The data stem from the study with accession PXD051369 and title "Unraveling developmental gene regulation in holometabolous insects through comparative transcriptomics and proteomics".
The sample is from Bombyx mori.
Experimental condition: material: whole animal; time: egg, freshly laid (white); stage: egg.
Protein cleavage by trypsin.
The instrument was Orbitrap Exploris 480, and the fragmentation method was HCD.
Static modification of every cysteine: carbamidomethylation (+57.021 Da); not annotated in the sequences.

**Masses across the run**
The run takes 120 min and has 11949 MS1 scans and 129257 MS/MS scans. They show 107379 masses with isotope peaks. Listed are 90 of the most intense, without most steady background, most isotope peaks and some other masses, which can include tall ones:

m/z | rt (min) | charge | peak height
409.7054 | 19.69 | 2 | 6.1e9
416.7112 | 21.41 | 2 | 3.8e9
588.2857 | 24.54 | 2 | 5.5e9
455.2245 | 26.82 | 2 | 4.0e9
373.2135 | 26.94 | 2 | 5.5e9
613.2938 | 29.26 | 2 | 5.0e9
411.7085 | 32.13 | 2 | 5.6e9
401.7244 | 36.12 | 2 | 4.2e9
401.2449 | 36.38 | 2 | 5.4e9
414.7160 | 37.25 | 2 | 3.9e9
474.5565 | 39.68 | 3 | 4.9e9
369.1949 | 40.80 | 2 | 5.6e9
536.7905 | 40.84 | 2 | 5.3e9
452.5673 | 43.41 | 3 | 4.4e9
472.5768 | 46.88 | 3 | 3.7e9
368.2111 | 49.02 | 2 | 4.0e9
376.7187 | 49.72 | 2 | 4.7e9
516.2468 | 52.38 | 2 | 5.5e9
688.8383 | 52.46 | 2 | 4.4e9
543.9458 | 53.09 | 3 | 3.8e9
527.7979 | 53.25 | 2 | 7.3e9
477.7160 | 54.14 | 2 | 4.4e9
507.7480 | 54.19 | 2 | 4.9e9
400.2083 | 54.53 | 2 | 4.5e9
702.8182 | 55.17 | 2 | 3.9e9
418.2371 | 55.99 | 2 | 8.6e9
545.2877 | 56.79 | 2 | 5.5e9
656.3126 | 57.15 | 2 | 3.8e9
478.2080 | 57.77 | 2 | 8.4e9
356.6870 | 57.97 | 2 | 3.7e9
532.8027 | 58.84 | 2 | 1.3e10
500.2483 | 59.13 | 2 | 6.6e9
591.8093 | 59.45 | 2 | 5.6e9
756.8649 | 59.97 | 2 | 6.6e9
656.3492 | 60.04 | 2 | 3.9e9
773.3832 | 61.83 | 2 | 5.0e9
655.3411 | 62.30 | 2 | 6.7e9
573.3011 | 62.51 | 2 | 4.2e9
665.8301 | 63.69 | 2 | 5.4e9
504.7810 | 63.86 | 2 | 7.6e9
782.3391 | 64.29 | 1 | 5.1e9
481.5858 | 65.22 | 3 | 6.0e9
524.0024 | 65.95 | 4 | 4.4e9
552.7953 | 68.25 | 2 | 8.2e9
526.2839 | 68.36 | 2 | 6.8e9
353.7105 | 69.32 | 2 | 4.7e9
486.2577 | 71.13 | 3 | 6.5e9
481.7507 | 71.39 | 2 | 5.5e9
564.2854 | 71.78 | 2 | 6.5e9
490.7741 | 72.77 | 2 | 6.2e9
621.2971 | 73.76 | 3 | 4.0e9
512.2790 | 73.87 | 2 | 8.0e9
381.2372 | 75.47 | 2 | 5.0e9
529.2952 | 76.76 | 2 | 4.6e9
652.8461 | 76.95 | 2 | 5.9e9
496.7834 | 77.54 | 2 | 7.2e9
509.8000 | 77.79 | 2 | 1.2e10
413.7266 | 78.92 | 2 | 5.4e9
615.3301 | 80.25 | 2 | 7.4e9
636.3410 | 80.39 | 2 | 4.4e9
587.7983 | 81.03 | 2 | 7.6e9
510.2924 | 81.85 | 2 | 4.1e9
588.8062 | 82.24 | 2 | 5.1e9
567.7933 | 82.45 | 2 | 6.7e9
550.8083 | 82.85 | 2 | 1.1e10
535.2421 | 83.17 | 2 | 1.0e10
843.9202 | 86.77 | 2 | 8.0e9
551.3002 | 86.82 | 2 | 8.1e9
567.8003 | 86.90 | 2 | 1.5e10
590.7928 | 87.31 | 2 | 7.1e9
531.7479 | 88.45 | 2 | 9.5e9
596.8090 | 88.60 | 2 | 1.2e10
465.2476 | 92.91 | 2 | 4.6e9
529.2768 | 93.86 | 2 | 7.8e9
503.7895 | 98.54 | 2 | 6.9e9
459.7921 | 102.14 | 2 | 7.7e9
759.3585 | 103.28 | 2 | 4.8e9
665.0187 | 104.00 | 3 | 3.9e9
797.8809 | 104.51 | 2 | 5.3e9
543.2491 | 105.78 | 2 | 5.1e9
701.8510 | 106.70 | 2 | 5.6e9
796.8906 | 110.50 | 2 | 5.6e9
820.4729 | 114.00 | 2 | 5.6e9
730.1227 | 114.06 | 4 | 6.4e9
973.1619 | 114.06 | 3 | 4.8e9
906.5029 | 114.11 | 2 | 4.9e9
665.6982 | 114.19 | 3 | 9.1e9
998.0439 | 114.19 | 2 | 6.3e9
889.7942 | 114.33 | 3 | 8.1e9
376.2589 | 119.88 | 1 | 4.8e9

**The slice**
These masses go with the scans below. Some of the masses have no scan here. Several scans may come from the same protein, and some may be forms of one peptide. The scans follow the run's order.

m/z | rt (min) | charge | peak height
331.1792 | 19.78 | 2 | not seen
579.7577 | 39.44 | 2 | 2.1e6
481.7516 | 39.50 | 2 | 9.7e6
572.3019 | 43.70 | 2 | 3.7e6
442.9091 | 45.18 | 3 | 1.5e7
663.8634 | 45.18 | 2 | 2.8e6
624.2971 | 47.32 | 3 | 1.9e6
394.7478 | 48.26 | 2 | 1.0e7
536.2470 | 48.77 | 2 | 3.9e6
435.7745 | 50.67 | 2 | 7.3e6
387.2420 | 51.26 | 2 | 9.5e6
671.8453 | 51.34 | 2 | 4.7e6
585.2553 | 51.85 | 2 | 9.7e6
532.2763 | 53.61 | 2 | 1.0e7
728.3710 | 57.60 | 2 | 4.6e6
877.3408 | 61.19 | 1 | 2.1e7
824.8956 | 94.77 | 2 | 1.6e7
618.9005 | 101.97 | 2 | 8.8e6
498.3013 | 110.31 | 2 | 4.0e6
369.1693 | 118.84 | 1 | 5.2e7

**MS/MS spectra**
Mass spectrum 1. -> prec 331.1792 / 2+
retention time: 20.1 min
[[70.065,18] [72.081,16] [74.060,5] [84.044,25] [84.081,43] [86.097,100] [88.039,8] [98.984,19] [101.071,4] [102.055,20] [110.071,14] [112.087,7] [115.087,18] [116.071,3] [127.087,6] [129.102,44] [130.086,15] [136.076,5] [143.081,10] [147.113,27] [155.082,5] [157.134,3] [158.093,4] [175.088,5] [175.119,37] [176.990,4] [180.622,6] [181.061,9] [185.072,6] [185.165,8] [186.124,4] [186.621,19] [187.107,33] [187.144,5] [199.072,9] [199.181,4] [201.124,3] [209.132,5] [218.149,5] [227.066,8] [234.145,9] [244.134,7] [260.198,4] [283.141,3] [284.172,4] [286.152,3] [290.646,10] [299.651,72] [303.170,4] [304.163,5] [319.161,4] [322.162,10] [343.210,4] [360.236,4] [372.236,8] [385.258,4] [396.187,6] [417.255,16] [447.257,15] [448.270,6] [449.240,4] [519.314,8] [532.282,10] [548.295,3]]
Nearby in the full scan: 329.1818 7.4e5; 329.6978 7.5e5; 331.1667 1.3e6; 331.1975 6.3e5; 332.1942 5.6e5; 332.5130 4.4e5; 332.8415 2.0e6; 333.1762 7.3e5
Rank 1: no confident match

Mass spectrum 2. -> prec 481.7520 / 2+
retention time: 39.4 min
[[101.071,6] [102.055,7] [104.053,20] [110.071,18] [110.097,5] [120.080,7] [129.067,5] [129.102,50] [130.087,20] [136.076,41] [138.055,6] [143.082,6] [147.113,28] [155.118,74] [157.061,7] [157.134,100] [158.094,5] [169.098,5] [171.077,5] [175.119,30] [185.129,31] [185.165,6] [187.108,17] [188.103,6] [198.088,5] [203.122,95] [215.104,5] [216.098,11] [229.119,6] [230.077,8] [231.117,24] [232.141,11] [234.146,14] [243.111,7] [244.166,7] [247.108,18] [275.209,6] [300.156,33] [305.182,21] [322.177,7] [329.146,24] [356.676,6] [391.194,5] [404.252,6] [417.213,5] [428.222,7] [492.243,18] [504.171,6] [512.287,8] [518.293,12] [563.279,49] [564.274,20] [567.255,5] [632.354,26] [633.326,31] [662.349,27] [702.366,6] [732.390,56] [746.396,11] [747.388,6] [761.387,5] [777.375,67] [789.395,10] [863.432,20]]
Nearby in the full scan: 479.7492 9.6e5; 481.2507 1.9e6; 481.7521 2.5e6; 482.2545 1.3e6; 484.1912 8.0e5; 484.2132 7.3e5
Rank 1: VMVDNVASK 0.99
From: Enoyl-CoA hydratase domain-containing protein 3, mitochondrial (A0A8R1WL64)
Peak labels:
104.053 immonium M
129.102 y1-H2O
130.087 y1-NH3
147.113 y1
203.122 a2
231.117 b2
234.146 y2
305.182 y3
329.146 internal-VDN
404.252 y4
518.293 y5
633.326 y6
732.390 y7
863.432 y8

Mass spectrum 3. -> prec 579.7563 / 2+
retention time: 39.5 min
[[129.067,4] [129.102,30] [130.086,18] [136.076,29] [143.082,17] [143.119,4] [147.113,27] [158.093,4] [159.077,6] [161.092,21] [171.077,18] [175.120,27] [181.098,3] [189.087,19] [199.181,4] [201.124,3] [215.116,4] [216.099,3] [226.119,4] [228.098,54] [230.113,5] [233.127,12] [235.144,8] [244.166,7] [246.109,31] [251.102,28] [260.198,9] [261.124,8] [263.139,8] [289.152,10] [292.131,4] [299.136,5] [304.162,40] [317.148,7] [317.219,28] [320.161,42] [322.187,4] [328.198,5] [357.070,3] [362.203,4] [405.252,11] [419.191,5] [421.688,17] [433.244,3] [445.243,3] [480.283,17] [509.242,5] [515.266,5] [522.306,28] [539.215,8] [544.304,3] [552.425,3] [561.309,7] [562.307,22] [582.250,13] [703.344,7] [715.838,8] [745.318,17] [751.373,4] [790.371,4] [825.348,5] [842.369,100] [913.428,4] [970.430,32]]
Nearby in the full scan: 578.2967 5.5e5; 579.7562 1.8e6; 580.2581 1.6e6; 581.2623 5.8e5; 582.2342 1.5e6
Rank 1: STGAPYYDER 0.99
From: Cleavage and polyadenylation specificity factor subunit 6 (A0A8R2AKC5)
Peak labels:
129.067 internal-GA
136.076 immonium Y
158.093 y1-NH3
159.077 internal-TG
161.092 a2
171.077 b2-H2O
175.120 y1
189.087 b2
226.119 internal-GAP
228.098 b3-H2O
230.113 internal-TGA
233.127 internal-PY-CO
246.109 b3
261.124 internal-PY
289.152 a4
299.136 b4-H2O
304.162 y2
317.148 b4
419.191 y3
421.688 y6++
539.215 internal-PYYD
582.250 y4
745.318 y5
825.348 y6-NH3
842.369 y6
970.430 y8

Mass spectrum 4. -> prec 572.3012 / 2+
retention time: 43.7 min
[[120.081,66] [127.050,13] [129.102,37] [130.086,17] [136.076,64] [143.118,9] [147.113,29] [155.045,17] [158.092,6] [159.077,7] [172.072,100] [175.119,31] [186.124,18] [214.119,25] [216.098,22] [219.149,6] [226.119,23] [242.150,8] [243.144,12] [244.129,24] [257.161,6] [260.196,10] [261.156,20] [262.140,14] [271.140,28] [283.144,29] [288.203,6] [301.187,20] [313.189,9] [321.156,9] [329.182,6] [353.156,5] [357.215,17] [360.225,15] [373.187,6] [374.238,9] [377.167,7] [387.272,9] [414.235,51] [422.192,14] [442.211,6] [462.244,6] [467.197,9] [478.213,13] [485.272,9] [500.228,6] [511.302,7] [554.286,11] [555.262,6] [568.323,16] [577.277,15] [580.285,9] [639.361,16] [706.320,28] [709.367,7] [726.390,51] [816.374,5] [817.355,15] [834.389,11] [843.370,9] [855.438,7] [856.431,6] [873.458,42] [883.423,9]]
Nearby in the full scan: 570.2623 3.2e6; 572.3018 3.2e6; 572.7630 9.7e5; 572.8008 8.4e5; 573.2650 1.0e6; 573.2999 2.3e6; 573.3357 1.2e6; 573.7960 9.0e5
Rank 1: GNVFSAGHNLK 0.99
From: Enoyl-CoA hydratase domain-containing protein 3, mitochondrial (A0A8R1WL64)
Peak labels:
120.081 immonium F
129.102 y1-H2O
130.086 y1-NH3
147.113 y1
155.045 b2-NH3
159.077 internal-SA
172.072 b2
186.124 internal-NV-CO
214.119 internal-NV
216.098 internal-SAG
243.144 a3
260.196 y2
271.140 b3
353.156 internal-SAGH
357.215 y3-NH3
374.238 y3
377.167 b8-NH3++
511.302 y4
568.323 y5
639.361 y6
709.367 y7-NH3
726.390 y7
855.438 y8-H2O
856.431 y8-NH3
873.458 y8
Apparently also in the isolation window: ADIHEDWTR (2+, m/z 571.77): y1 175.119, y3 462.244, y4 577.277, y5 706.320, y6 843.370

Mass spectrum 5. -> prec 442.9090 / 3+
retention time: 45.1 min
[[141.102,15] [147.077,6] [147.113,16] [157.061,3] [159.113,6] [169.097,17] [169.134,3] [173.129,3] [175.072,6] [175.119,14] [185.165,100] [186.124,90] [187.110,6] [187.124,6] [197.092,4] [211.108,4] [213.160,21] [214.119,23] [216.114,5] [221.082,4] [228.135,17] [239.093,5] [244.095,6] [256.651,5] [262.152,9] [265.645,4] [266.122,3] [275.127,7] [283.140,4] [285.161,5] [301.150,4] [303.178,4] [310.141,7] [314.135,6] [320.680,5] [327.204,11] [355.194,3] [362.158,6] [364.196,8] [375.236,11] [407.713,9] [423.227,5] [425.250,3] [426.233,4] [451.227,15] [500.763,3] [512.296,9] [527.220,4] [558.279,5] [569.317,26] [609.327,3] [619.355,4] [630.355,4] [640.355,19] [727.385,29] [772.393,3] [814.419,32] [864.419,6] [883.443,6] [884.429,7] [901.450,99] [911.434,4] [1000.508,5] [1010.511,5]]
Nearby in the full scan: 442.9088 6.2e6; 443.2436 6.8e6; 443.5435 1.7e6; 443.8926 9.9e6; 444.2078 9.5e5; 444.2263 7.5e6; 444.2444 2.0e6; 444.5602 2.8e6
Rank 1: VINVSSSAGHLSR 0.99
From: carbonyl reductase (NADPH) (101745818, A0A8R2AIK7)
Peak labels:
147.077 internal-SS-CO
157.061 internal-SS-H2O
159.113 internal-VS-CO
169.097 internal-VS-H2O
175.072 internal-SS
175.119 y1
185.165 a2
186.124 internal-NV-CO
187.110 internal-VS
213.160 b2
214.119 internal-NV
228.135 internal-IN
256.651 y4++
262.152 y2
283.140 internal-NVS-H2O
285.161 y5++
301.150 internal-NVS
320.680 y6++
327.204 b3
355.194 y7-H2O++
364.196 y7++
375.236 y3
407.713 y8++
451.227 y9++
500.763 y10++
512.296 y4
569.317 y5
640.355 y6
727.385 y7
814.419 y8
883.443 y9-H2O
884.429 y9-NH3
901.450 y9

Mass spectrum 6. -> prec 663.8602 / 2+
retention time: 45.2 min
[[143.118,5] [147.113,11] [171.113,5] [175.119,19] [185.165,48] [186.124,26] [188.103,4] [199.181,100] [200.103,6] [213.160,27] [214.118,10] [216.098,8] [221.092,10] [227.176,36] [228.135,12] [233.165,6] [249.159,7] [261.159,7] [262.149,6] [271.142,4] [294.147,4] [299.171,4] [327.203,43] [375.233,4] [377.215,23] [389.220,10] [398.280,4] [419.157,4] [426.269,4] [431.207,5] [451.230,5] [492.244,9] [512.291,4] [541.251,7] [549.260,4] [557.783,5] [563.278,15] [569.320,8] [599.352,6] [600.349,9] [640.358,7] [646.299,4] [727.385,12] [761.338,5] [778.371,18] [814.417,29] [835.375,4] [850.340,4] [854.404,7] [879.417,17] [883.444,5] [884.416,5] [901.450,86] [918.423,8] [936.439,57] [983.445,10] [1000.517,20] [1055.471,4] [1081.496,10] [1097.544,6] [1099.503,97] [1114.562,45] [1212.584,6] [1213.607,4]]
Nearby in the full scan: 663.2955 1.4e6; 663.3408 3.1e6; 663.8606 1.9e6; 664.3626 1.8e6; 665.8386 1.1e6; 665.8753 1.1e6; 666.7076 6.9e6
Same neutral mass as scan 5, in a different charge state and at about the same time. The peaks in common include scan 5's y3, y4, y5, y6, y7, y8, y9 and y9++.
Rank 1: VINVSSSAGHLSR 0.99
From: carbonyl reductase (NADPH) (101745818, A0A8R2AIK7)
Peak labels:
175.119 y1
185.165 a2
213.160 b2
216.098 internal-SAG
262.149 y2
327.203 b3
375.233 y3
398.280 a4
426.269 b4
451.230 y9++
492.244 y10-NH3++
512.291 y4
557.783 y11++
569.320 y5
640.358 y6
727.385 y7
814.417 y8
883.444 y9-H2O
884.416 y9-NH3
901.450 y9
1000.517 y10
1097.544 y11-NH3
1114.562 y11

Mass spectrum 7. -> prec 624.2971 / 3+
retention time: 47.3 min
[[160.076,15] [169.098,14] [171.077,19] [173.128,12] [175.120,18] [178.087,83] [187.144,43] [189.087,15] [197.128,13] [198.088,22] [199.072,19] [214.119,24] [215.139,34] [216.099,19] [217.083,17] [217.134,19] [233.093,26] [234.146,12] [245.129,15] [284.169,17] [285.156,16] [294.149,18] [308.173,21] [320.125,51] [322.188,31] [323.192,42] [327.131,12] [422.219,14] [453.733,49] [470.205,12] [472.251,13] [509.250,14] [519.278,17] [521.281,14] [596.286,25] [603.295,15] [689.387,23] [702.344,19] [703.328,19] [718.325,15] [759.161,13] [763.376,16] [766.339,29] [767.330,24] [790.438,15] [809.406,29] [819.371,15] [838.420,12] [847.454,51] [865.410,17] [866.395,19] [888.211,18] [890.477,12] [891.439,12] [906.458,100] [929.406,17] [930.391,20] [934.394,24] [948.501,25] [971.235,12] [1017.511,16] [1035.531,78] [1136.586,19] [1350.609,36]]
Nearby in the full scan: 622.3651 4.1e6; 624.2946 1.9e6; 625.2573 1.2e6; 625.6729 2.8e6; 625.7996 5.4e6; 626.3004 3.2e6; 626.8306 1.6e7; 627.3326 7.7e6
Rank 1: VNAVHPGYVDTDMTSHK 0.90
From: carbonyl reductase (NADPH) (101745818, A0A8R2AIK7)
Peak labels:
214.119 b2
284.169 y2
285.156 b3
472.251 y4
521.281 b5
603.295 y5
718.325 y6
819.371 y7
838.420 b8
934.394 y8
1350.609 y12

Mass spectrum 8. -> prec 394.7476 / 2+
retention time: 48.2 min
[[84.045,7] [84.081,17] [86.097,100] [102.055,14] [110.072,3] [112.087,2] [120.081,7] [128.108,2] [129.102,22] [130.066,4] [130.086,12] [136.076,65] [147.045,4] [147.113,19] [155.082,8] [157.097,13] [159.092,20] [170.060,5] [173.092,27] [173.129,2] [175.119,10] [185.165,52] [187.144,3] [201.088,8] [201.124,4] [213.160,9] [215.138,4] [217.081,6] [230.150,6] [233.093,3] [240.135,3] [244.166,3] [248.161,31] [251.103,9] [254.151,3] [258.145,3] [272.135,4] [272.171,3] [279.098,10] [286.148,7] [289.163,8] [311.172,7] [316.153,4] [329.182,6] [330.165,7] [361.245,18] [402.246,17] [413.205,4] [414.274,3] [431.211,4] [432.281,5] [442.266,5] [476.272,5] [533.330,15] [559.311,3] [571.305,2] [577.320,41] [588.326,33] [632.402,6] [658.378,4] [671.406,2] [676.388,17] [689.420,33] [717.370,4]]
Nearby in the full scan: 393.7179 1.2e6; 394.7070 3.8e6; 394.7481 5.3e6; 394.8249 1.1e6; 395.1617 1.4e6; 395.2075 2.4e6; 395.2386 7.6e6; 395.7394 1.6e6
Rank 1: VGVTALTK 0.99
From: carbonyl reductase (NADPH) (101745818, A0A8R2AIK7)
Peak labels:
84.081 immonium K-NH3
86.097 immonium L/I
129.102 a2
130.086 y1-NH3
147.113 y1
157.097 b2
230.150 y2-H2O
240.135 internal-GVT-H2O
248.161 y2
258.145 internal-GVT
329.182 internal-GVTA
361.245 y3
414.274 y4-H2O
432.281 y4
533.330 y5
632.402 y6
671.406 y7-H2O
689.420 y7

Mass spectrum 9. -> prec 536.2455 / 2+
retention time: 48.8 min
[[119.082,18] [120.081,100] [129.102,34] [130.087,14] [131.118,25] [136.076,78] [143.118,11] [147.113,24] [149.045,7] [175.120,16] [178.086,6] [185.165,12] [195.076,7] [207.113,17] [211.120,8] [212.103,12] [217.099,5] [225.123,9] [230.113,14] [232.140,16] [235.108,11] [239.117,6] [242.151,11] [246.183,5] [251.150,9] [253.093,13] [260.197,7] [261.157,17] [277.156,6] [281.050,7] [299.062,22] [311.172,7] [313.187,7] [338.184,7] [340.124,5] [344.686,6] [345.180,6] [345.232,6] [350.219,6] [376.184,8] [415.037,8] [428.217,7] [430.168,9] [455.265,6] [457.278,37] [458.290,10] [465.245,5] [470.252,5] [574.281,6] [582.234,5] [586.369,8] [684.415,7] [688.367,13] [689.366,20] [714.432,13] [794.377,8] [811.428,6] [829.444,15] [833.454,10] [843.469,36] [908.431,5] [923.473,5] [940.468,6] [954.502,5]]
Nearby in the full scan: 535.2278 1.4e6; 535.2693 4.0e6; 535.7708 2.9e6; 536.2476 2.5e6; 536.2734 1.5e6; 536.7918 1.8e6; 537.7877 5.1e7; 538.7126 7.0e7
Rank 1: not identified

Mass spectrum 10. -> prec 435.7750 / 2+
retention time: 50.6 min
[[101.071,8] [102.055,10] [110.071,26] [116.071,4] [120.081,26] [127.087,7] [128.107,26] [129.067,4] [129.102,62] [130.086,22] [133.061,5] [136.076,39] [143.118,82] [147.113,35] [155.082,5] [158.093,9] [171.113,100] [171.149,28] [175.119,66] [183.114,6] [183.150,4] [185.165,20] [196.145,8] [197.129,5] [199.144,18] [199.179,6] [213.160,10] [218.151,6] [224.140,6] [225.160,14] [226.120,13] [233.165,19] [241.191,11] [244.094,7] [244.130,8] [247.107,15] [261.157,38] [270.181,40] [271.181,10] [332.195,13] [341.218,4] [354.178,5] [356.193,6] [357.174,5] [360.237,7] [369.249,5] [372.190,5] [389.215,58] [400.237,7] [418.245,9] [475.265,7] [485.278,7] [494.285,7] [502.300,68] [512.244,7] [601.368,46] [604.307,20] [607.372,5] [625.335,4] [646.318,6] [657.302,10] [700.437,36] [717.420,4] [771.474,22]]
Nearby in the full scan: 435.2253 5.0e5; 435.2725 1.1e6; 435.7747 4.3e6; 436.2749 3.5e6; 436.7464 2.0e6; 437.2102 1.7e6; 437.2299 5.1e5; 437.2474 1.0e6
Rank 1: VAVVIGANK 0.99
From: carbonyl reductase (NADPH) (101745818, A0A8R2AIK7)
Peak labels:
101.071 internal-GA-CO
129.067 internal-GA
129.102 y1-H2O
130.086 y1-NH3
143.118 a2
147.113 y1
171.113 b2
171.149 internal-VV-CO
185.165 internal-VI-CO
199.144 internal-VV
213.160 internal-VI
244.130 y2-NH3
261.157 y2
270.181 b3
332.195 y3
341.218 internal-VIGA
356.193 internal-IGAN
369.249 b4
372.190 y4-NH3
389.215 y4
502.300 y5
601.368 y6
700.437 y7
771.474 y8

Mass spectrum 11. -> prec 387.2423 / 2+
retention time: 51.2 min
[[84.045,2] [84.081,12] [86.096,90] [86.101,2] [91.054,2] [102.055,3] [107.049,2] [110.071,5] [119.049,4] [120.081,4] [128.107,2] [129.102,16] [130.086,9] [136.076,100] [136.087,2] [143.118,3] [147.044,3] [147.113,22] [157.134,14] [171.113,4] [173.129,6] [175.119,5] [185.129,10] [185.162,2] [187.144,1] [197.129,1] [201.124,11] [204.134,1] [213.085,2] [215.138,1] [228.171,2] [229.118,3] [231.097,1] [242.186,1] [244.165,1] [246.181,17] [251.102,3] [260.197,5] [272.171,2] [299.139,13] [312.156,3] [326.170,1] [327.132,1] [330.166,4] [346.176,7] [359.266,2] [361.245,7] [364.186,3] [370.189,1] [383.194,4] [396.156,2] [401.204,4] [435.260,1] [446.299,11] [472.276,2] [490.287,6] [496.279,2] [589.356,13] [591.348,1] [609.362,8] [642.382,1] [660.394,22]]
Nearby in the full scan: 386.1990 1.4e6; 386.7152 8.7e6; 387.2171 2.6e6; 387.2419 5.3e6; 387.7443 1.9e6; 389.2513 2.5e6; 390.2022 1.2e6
Rank 1: IAVETLK 0.98
From: carbonyl reductase (NADPH) (101745818, A0A8R2AIK7)
Peak labels:
84.045 immonium E-H2O
84.081 immonium K-NH3
86.096 immonium L/I
102.055 immonium E
129.102 y1-H2O
130.086 y1-NH3
143.118 internal-AV-CO
147.113 y1
157.134 a2
171.113 internal-AV
185.129 b2
187.144 internal-TL-CO
197.129 internal-TL-H2O
201.124 internal-VE-CO
213.085 internal-ET-H2O
215.138 internal-TL
229.118 internal-VE
231.097 internal-ET
242.186 y2-H2O
260.197 y2
312.156 internal-VET-H2O
330.166 internal-VET
361.245 y3
401.204 internal-AVET
472.276 y4-H2O
490.287 y4
496.279 b5-H2O
589.356 y5
609.362 b6-H2O
642.382 y6-H2O
660.394 y6

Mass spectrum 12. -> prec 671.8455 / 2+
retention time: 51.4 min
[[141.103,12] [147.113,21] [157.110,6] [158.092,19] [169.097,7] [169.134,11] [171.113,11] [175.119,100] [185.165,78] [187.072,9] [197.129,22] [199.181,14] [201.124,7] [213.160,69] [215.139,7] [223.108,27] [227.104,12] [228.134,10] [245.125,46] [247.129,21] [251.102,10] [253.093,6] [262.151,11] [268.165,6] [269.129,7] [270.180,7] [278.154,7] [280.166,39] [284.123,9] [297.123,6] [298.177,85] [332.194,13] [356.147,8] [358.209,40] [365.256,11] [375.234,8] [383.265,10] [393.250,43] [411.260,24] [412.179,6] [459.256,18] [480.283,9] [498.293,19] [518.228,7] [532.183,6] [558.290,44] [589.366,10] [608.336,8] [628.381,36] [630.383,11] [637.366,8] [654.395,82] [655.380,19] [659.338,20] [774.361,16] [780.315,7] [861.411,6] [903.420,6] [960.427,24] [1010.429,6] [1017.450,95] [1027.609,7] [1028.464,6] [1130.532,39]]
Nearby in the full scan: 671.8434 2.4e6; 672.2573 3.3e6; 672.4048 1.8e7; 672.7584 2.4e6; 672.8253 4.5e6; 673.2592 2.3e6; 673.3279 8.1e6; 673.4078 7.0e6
Rank 1: VLIGGEDTPEGQK 0.99
From: UDP-glucose 6-dehydrogenase (101740272, A0A8R2AJW8)
Peak labels:
147.113 y1
185.165 a2
213.160 b2
228.134 internal-IGG
284.123 internal-PEG
332.194 y3
365.256 b4-H2O
383.265 b4
558.290 y5
659.338 y6
774.361 y7
960.427 y9
1017.450 y10
1130.532 y11

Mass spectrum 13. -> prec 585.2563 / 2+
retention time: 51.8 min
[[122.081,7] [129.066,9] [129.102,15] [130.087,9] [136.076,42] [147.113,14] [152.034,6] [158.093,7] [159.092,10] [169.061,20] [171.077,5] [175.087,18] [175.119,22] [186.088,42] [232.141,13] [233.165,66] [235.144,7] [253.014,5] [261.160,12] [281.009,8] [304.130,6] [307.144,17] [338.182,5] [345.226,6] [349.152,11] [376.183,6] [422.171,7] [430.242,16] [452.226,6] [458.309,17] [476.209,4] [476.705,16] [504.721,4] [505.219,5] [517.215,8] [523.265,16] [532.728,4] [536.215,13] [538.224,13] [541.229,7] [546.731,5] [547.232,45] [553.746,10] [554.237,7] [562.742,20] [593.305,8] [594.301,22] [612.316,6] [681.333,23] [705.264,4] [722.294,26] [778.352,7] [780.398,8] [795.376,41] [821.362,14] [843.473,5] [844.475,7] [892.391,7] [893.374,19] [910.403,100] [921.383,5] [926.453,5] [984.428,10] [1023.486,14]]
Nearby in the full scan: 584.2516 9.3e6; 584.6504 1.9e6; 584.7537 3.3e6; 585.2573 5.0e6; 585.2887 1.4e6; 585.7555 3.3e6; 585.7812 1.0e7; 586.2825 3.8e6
Rank 1: GQYVWNDCK 0.99
From: carbonyl reductase (NADPH) (101745818, A0A8R2AIK7)
Peak labels:
129.102 y1-H2O
130.087 y1-NH3
136.076 immonium Y
147.113 y1
158.093 a2
159.092 immonium W
169.061 b2-NH3
186.088 b2
307.144 y2
349.152 b3
422.171 y3
536.215 y4
705.264 y5-NH3
722.294 y5
821.362 y6
984.428 y7

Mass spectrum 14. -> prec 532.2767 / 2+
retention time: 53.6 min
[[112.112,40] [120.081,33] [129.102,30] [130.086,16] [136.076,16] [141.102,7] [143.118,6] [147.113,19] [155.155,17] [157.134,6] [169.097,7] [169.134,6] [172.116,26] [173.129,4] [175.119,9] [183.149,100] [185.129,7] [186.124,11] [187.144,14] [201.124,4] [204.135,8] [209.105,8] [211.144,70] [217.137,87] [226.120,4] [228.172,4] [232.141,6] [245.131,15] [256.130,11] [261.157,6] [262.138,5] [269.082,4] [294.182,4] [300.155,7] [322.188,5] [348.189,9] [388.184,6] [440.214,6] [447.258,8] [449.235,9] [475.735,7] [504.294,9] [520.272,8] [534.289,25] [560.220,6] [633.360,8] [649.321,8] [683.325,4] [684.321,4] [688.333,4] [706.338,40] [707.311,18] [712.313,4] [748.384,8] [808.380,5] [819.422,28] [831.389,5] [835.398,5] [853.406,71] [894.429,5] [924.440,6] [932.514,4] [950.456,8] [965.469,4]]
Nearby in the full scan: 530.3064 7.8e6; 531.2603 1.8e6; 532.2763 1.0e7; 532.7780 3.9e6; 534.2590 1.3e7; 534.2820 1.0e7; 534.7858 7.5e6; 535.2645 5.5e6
Rank 1: MIADLATSNK 0.99
From: UDP-glucose 6-dehydrogenase (101740272, A0A8R2AJW8)
Peak labels:
129.102 y1-H2O
130.086 y1-NH3
147.113 y1
217.137 a2
245.131 b2
261.157 y2
300.155 internal-IAD
348.189 y3
449.235 y4
520.272 y5
633.360 y6
748.384 y7
819.422 y8
932.514 y9

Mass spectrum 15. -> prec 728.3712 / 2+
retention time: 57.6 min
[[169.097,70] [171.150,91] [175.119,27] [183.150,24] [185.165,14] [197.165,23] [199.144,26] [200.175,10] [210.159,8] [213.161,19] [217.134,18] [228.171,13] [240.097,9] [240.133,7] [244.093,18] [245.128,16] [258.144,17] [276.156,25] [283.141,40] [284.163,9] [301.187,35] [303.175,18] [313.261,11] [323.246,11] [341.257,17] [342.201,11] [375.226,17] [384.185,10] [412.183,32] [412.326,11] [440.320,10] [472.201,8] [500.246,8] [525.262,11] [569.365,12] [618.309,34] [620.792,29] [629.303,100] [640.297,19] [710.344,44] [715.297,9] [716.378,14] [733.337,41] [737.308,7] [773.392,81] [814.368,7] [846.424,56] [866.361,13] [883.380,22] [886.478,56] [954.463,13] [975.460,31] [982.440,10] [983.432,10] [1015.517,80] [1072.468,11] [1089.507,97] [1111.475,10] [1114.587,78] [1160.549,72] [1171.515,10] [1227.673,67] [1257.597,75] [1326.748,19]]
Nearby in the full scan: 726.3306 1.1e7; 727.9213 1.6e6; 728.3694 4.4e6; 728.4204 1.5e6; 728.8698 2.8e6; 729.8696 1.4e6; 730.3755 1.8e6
Rank 1: VVPANELDNEVEK 0.99
From: Enoyl-CoA hydratase domain-containing protein 3, mitochondrial (A0A8R1WL64)
Peak labels:
171.150 a2
199.144 b2
258.144 y2-H2O
276.156 y2
283.141 internal-PAN
375.226 y3
412.183 internal-PANE
472.201 internal-NELD
618.309 y5
620.792 y11-NH3++
629.303 y11++
640.297 internal-PANELD
733.337 y6
846.424 y7
975.460 y8
1089.507 y9
1160.549 y10
1257.597 y11
Apparently also in the isolation window: KVIVEIGGQVEQR (2+, m/z 727.92): y1 175.119, b2 228.171, y2 303.175, b3 341.257, b4 440.320, b5 569.365, y7 773.392, y8 886.478, y9 1015.517, y10 1114.587, y11 1227.673, y12 1326.748

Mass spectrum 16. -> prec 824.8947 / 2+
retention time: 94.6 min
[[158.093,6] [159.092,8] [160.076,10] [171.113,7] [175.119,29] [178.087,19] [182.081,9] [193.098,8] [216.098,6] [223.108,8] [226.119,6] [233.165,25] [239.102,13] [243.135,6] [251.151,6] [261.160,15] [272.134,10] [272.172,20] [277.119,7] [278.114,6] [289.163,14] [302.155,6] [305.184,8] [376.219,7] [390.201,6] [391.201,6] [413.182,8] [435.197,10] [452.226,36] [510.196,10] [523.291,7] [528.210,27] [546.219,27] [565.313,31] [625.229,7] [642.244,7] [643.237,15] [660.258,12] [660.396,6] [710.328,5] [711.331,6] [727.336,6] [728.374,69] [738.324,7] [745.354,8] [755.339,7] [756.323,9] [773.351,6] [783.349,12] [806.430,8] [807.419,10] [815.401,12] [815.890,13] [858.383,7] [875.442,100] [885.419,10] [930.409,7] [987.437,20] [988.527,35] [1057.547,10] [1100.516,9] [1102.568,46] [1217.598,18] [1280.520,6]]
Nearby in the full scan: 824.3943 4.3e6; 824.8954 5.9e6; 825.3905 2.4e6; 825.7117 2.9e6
Rank 1: FLEASIGFGGSCFQK via the M+1 peak 0.85
From: UDP-glucose 6-dehydrogenase (101740272, A0A8R2AJW8)
Peak labels:
233.165 a2
261.160 b2
390.201 b3
783.349 y7
815.890 p-NH3++
930.409 y8
987.437 y9
1100.516 y10

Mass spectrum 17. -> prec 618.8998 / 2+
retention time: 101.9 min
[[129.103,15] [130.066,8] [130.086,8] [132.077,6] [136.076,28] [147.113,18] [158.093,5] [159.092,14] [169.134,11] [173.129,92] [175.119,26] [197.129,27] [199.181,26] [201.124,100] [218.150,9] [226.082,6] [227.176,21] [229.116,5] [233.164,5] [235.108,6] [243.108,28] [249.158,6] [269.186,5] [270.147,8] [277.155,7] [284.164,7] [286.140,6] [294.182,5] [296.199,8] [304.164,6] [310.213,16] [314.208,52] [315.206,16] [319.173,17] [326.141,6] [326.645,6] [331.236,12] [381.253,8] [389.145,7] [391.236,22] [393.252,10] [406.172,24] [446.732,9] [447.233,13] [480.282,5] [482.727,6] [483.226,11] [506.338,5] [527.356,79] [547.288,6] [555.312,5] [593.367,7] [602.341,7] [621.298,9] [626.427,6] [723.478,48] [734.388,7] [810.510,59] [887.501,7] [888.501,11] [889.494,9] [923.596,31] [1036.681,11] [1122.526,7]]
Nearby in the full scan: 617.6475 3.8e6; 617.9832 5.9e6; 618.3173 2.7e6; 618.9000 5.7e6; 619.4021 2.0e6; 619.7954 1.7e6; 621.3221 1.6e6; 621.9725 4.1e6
Rank 1: SIILSPVPVIAK 0.99
From: Enoyl-CoA hydratase domain-containing protein 3, mitochondrial (A0A8R1WL64)
Peak labels:
129.103 y1-H2O
130.086 y1-NH3
147.113 y1
169.134 internal-PV-CO
173.129 a2
197.129 internal-PV
199.181 internal-II-CO
201.124 b2
218.150 y2
227.176 internal-II
284.164 internal-SPV
294.182 internal-PVP
296.199 b3-H2O
310.213 internal-PVI
314.208 b3
331.236 y3
381.253 internal-PVIA
393.252 internal-PVPV
506.338 internal-PVPVI
527.356 y5
593.367 b6-H2O
626.427 y6
723.478 y7
810.510 y8
923.596 y9
1036.681 y10

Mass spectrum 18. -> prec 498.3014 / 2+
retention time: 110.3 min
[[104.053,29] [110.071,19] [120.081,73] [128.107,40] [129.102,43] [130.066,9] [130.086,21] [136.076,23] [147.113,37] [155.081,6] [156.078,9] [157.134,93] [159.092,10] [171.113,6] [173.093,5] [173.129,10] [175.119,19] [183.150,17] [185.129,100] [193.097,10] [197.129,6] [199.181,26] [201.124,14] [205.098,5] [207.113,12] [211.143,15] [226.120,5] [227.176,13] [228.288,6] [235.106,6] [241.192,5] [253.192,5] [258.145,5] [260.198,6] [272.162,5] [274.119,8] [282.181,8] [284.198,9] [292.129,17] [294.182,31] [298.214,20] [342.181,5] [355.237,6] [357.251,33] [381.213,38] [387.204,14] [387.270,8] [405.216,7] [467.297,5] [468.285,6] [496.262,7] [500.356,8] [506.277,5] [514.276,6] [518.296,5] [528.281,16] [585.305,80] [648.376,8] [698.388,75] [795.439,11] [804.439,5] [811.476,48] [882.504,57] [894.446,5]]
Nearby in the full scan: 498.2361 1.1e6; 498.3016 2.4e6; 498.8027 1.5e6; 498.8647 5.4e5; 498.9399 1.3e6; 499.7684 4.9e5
Rank 1: IAILGFSFK 0.99
From: UDP-glucose 6-dehydrogenase (101740272, A0A8R2AJW8)
Peak labels:
120.081 immonium F
129.102 y1-H2O
130.086 y1-NH3
147.113 y1
157.134 a2
171.113 internal-LG
185.129 b2
199.181 internal-IL-CO
205.098 internal-GF
227.176 internal-IL
274.119 internal-GFS-H2O
284.198 internal-ILG
292.129 internal-GFS
294.182 y2
298.214 b3
355.237 internal-AILG
381.213 y3
405.216 internal-LGFS
528.281 y4
585.305 y5
698.388 y6
811.476 y7
882.504 y8

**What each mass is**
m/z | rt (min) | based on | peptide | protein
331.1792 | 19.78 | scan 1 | unassigned | -
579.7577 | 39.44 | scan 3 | STGAPYYDER | Cleavage and polyadenylation specificity factor subunit 6 (A0A8R2AKC5)
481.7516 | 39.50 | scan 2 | VMVDNVASK | Enoyl-CoA hydratase domain-containing protein 3, mitochondrial (A0A8R1WL64)
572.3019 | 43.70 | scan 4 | GNVFSAGHNLK | Enoyl-CoA hydratase domain-containing protein 3, mitochondrial (A0A8R1WL64)
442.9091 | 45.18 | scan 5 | VINVSSSAGHLSR | carbonyl reductase (NADPH) (A0A8R2AIK7)
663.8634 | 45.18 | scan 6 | VINVSSSAGHLSR | carbonyl reductase (NADPH) (A0A8R2AIK7)
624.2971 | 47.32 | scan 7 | VNAVHPGYVDTDMTSHK | carbonyl reductase (NADPH) (A0A8R2AIK7)
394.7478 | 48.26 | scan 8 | VGVTALTK | carbonyl reductase (NADPH) (A0A8R2AIK7)
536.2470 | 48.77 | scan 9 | unassigned | -
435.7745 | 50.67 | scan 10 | VAVVIGANK | carbonyl reductase (NADPH) (A0A8R2AIK7)
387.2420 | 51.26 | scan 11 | IAVETLK | carbonyl reductase (NADPH) (A0A8R2AIK7)
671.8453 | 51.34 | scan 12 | VLIGGEDTPEGQK | UDP-glucose 6-dehydrogenase (A0A8R2AJW8)
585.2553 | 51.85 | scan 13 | GQYVWNDCK | carbonyl reductase (NADPH) (A0A8R2AIK7)
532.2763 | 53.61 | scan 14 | MIADLATSNK | UDP-glucose 6-dehydrogenase (A0A8R2AJW8)
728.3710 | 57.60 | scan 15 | VVPANELDNEVEK | Enoyl-CoA hydratase domain-containing protein 3, mitochondrial (A0A8R1WL64)
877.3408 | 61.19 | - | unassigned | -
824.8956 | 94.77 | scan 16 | FLEASIGFGGSCFQK via the M+1 peak | UDP-glucose 6-dehydrogenase (A0A8R2AJW8)
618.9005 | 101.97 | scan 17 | SIILSPVPVIAK | Enoyl-CoA hydratase domain-containing protein 3, mitochondrial (A0A8R1WL64)
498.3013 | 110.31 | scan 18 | IAILGFSFK | UDP-glucose 6-dehydrogenase (A0A8R2AJW8)
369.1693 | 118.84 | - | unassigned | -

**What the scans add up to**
- Scans 2, 4, 15 and 17: 4 peptides of Enoyl-CoA hydratase domain-containing protein 3, mitochondrial (A0A8R1WL64). These scans cover residues 77-87, 111-122, 200-212 and 250-258 of its 278 residues.
- Scans 5, 6, 7, 8, 10, 11 and 13: 6 peptides of carbonyl reductase (NADPH) (101745818, A0A8R2AIK7). These scans cover residues 5-13, 43-49, 133-145, 195-202, 215-231 and 256-264 of its 270 residues.
- Scans 12, 14, 16 and 18: 4 peptides of UDP-glucose 6-dehydrogenase (101740272, A0A8R2AJW8). These scans cover residues 114-123, 177-189, 264-278 and 330-338 of its 479 residues.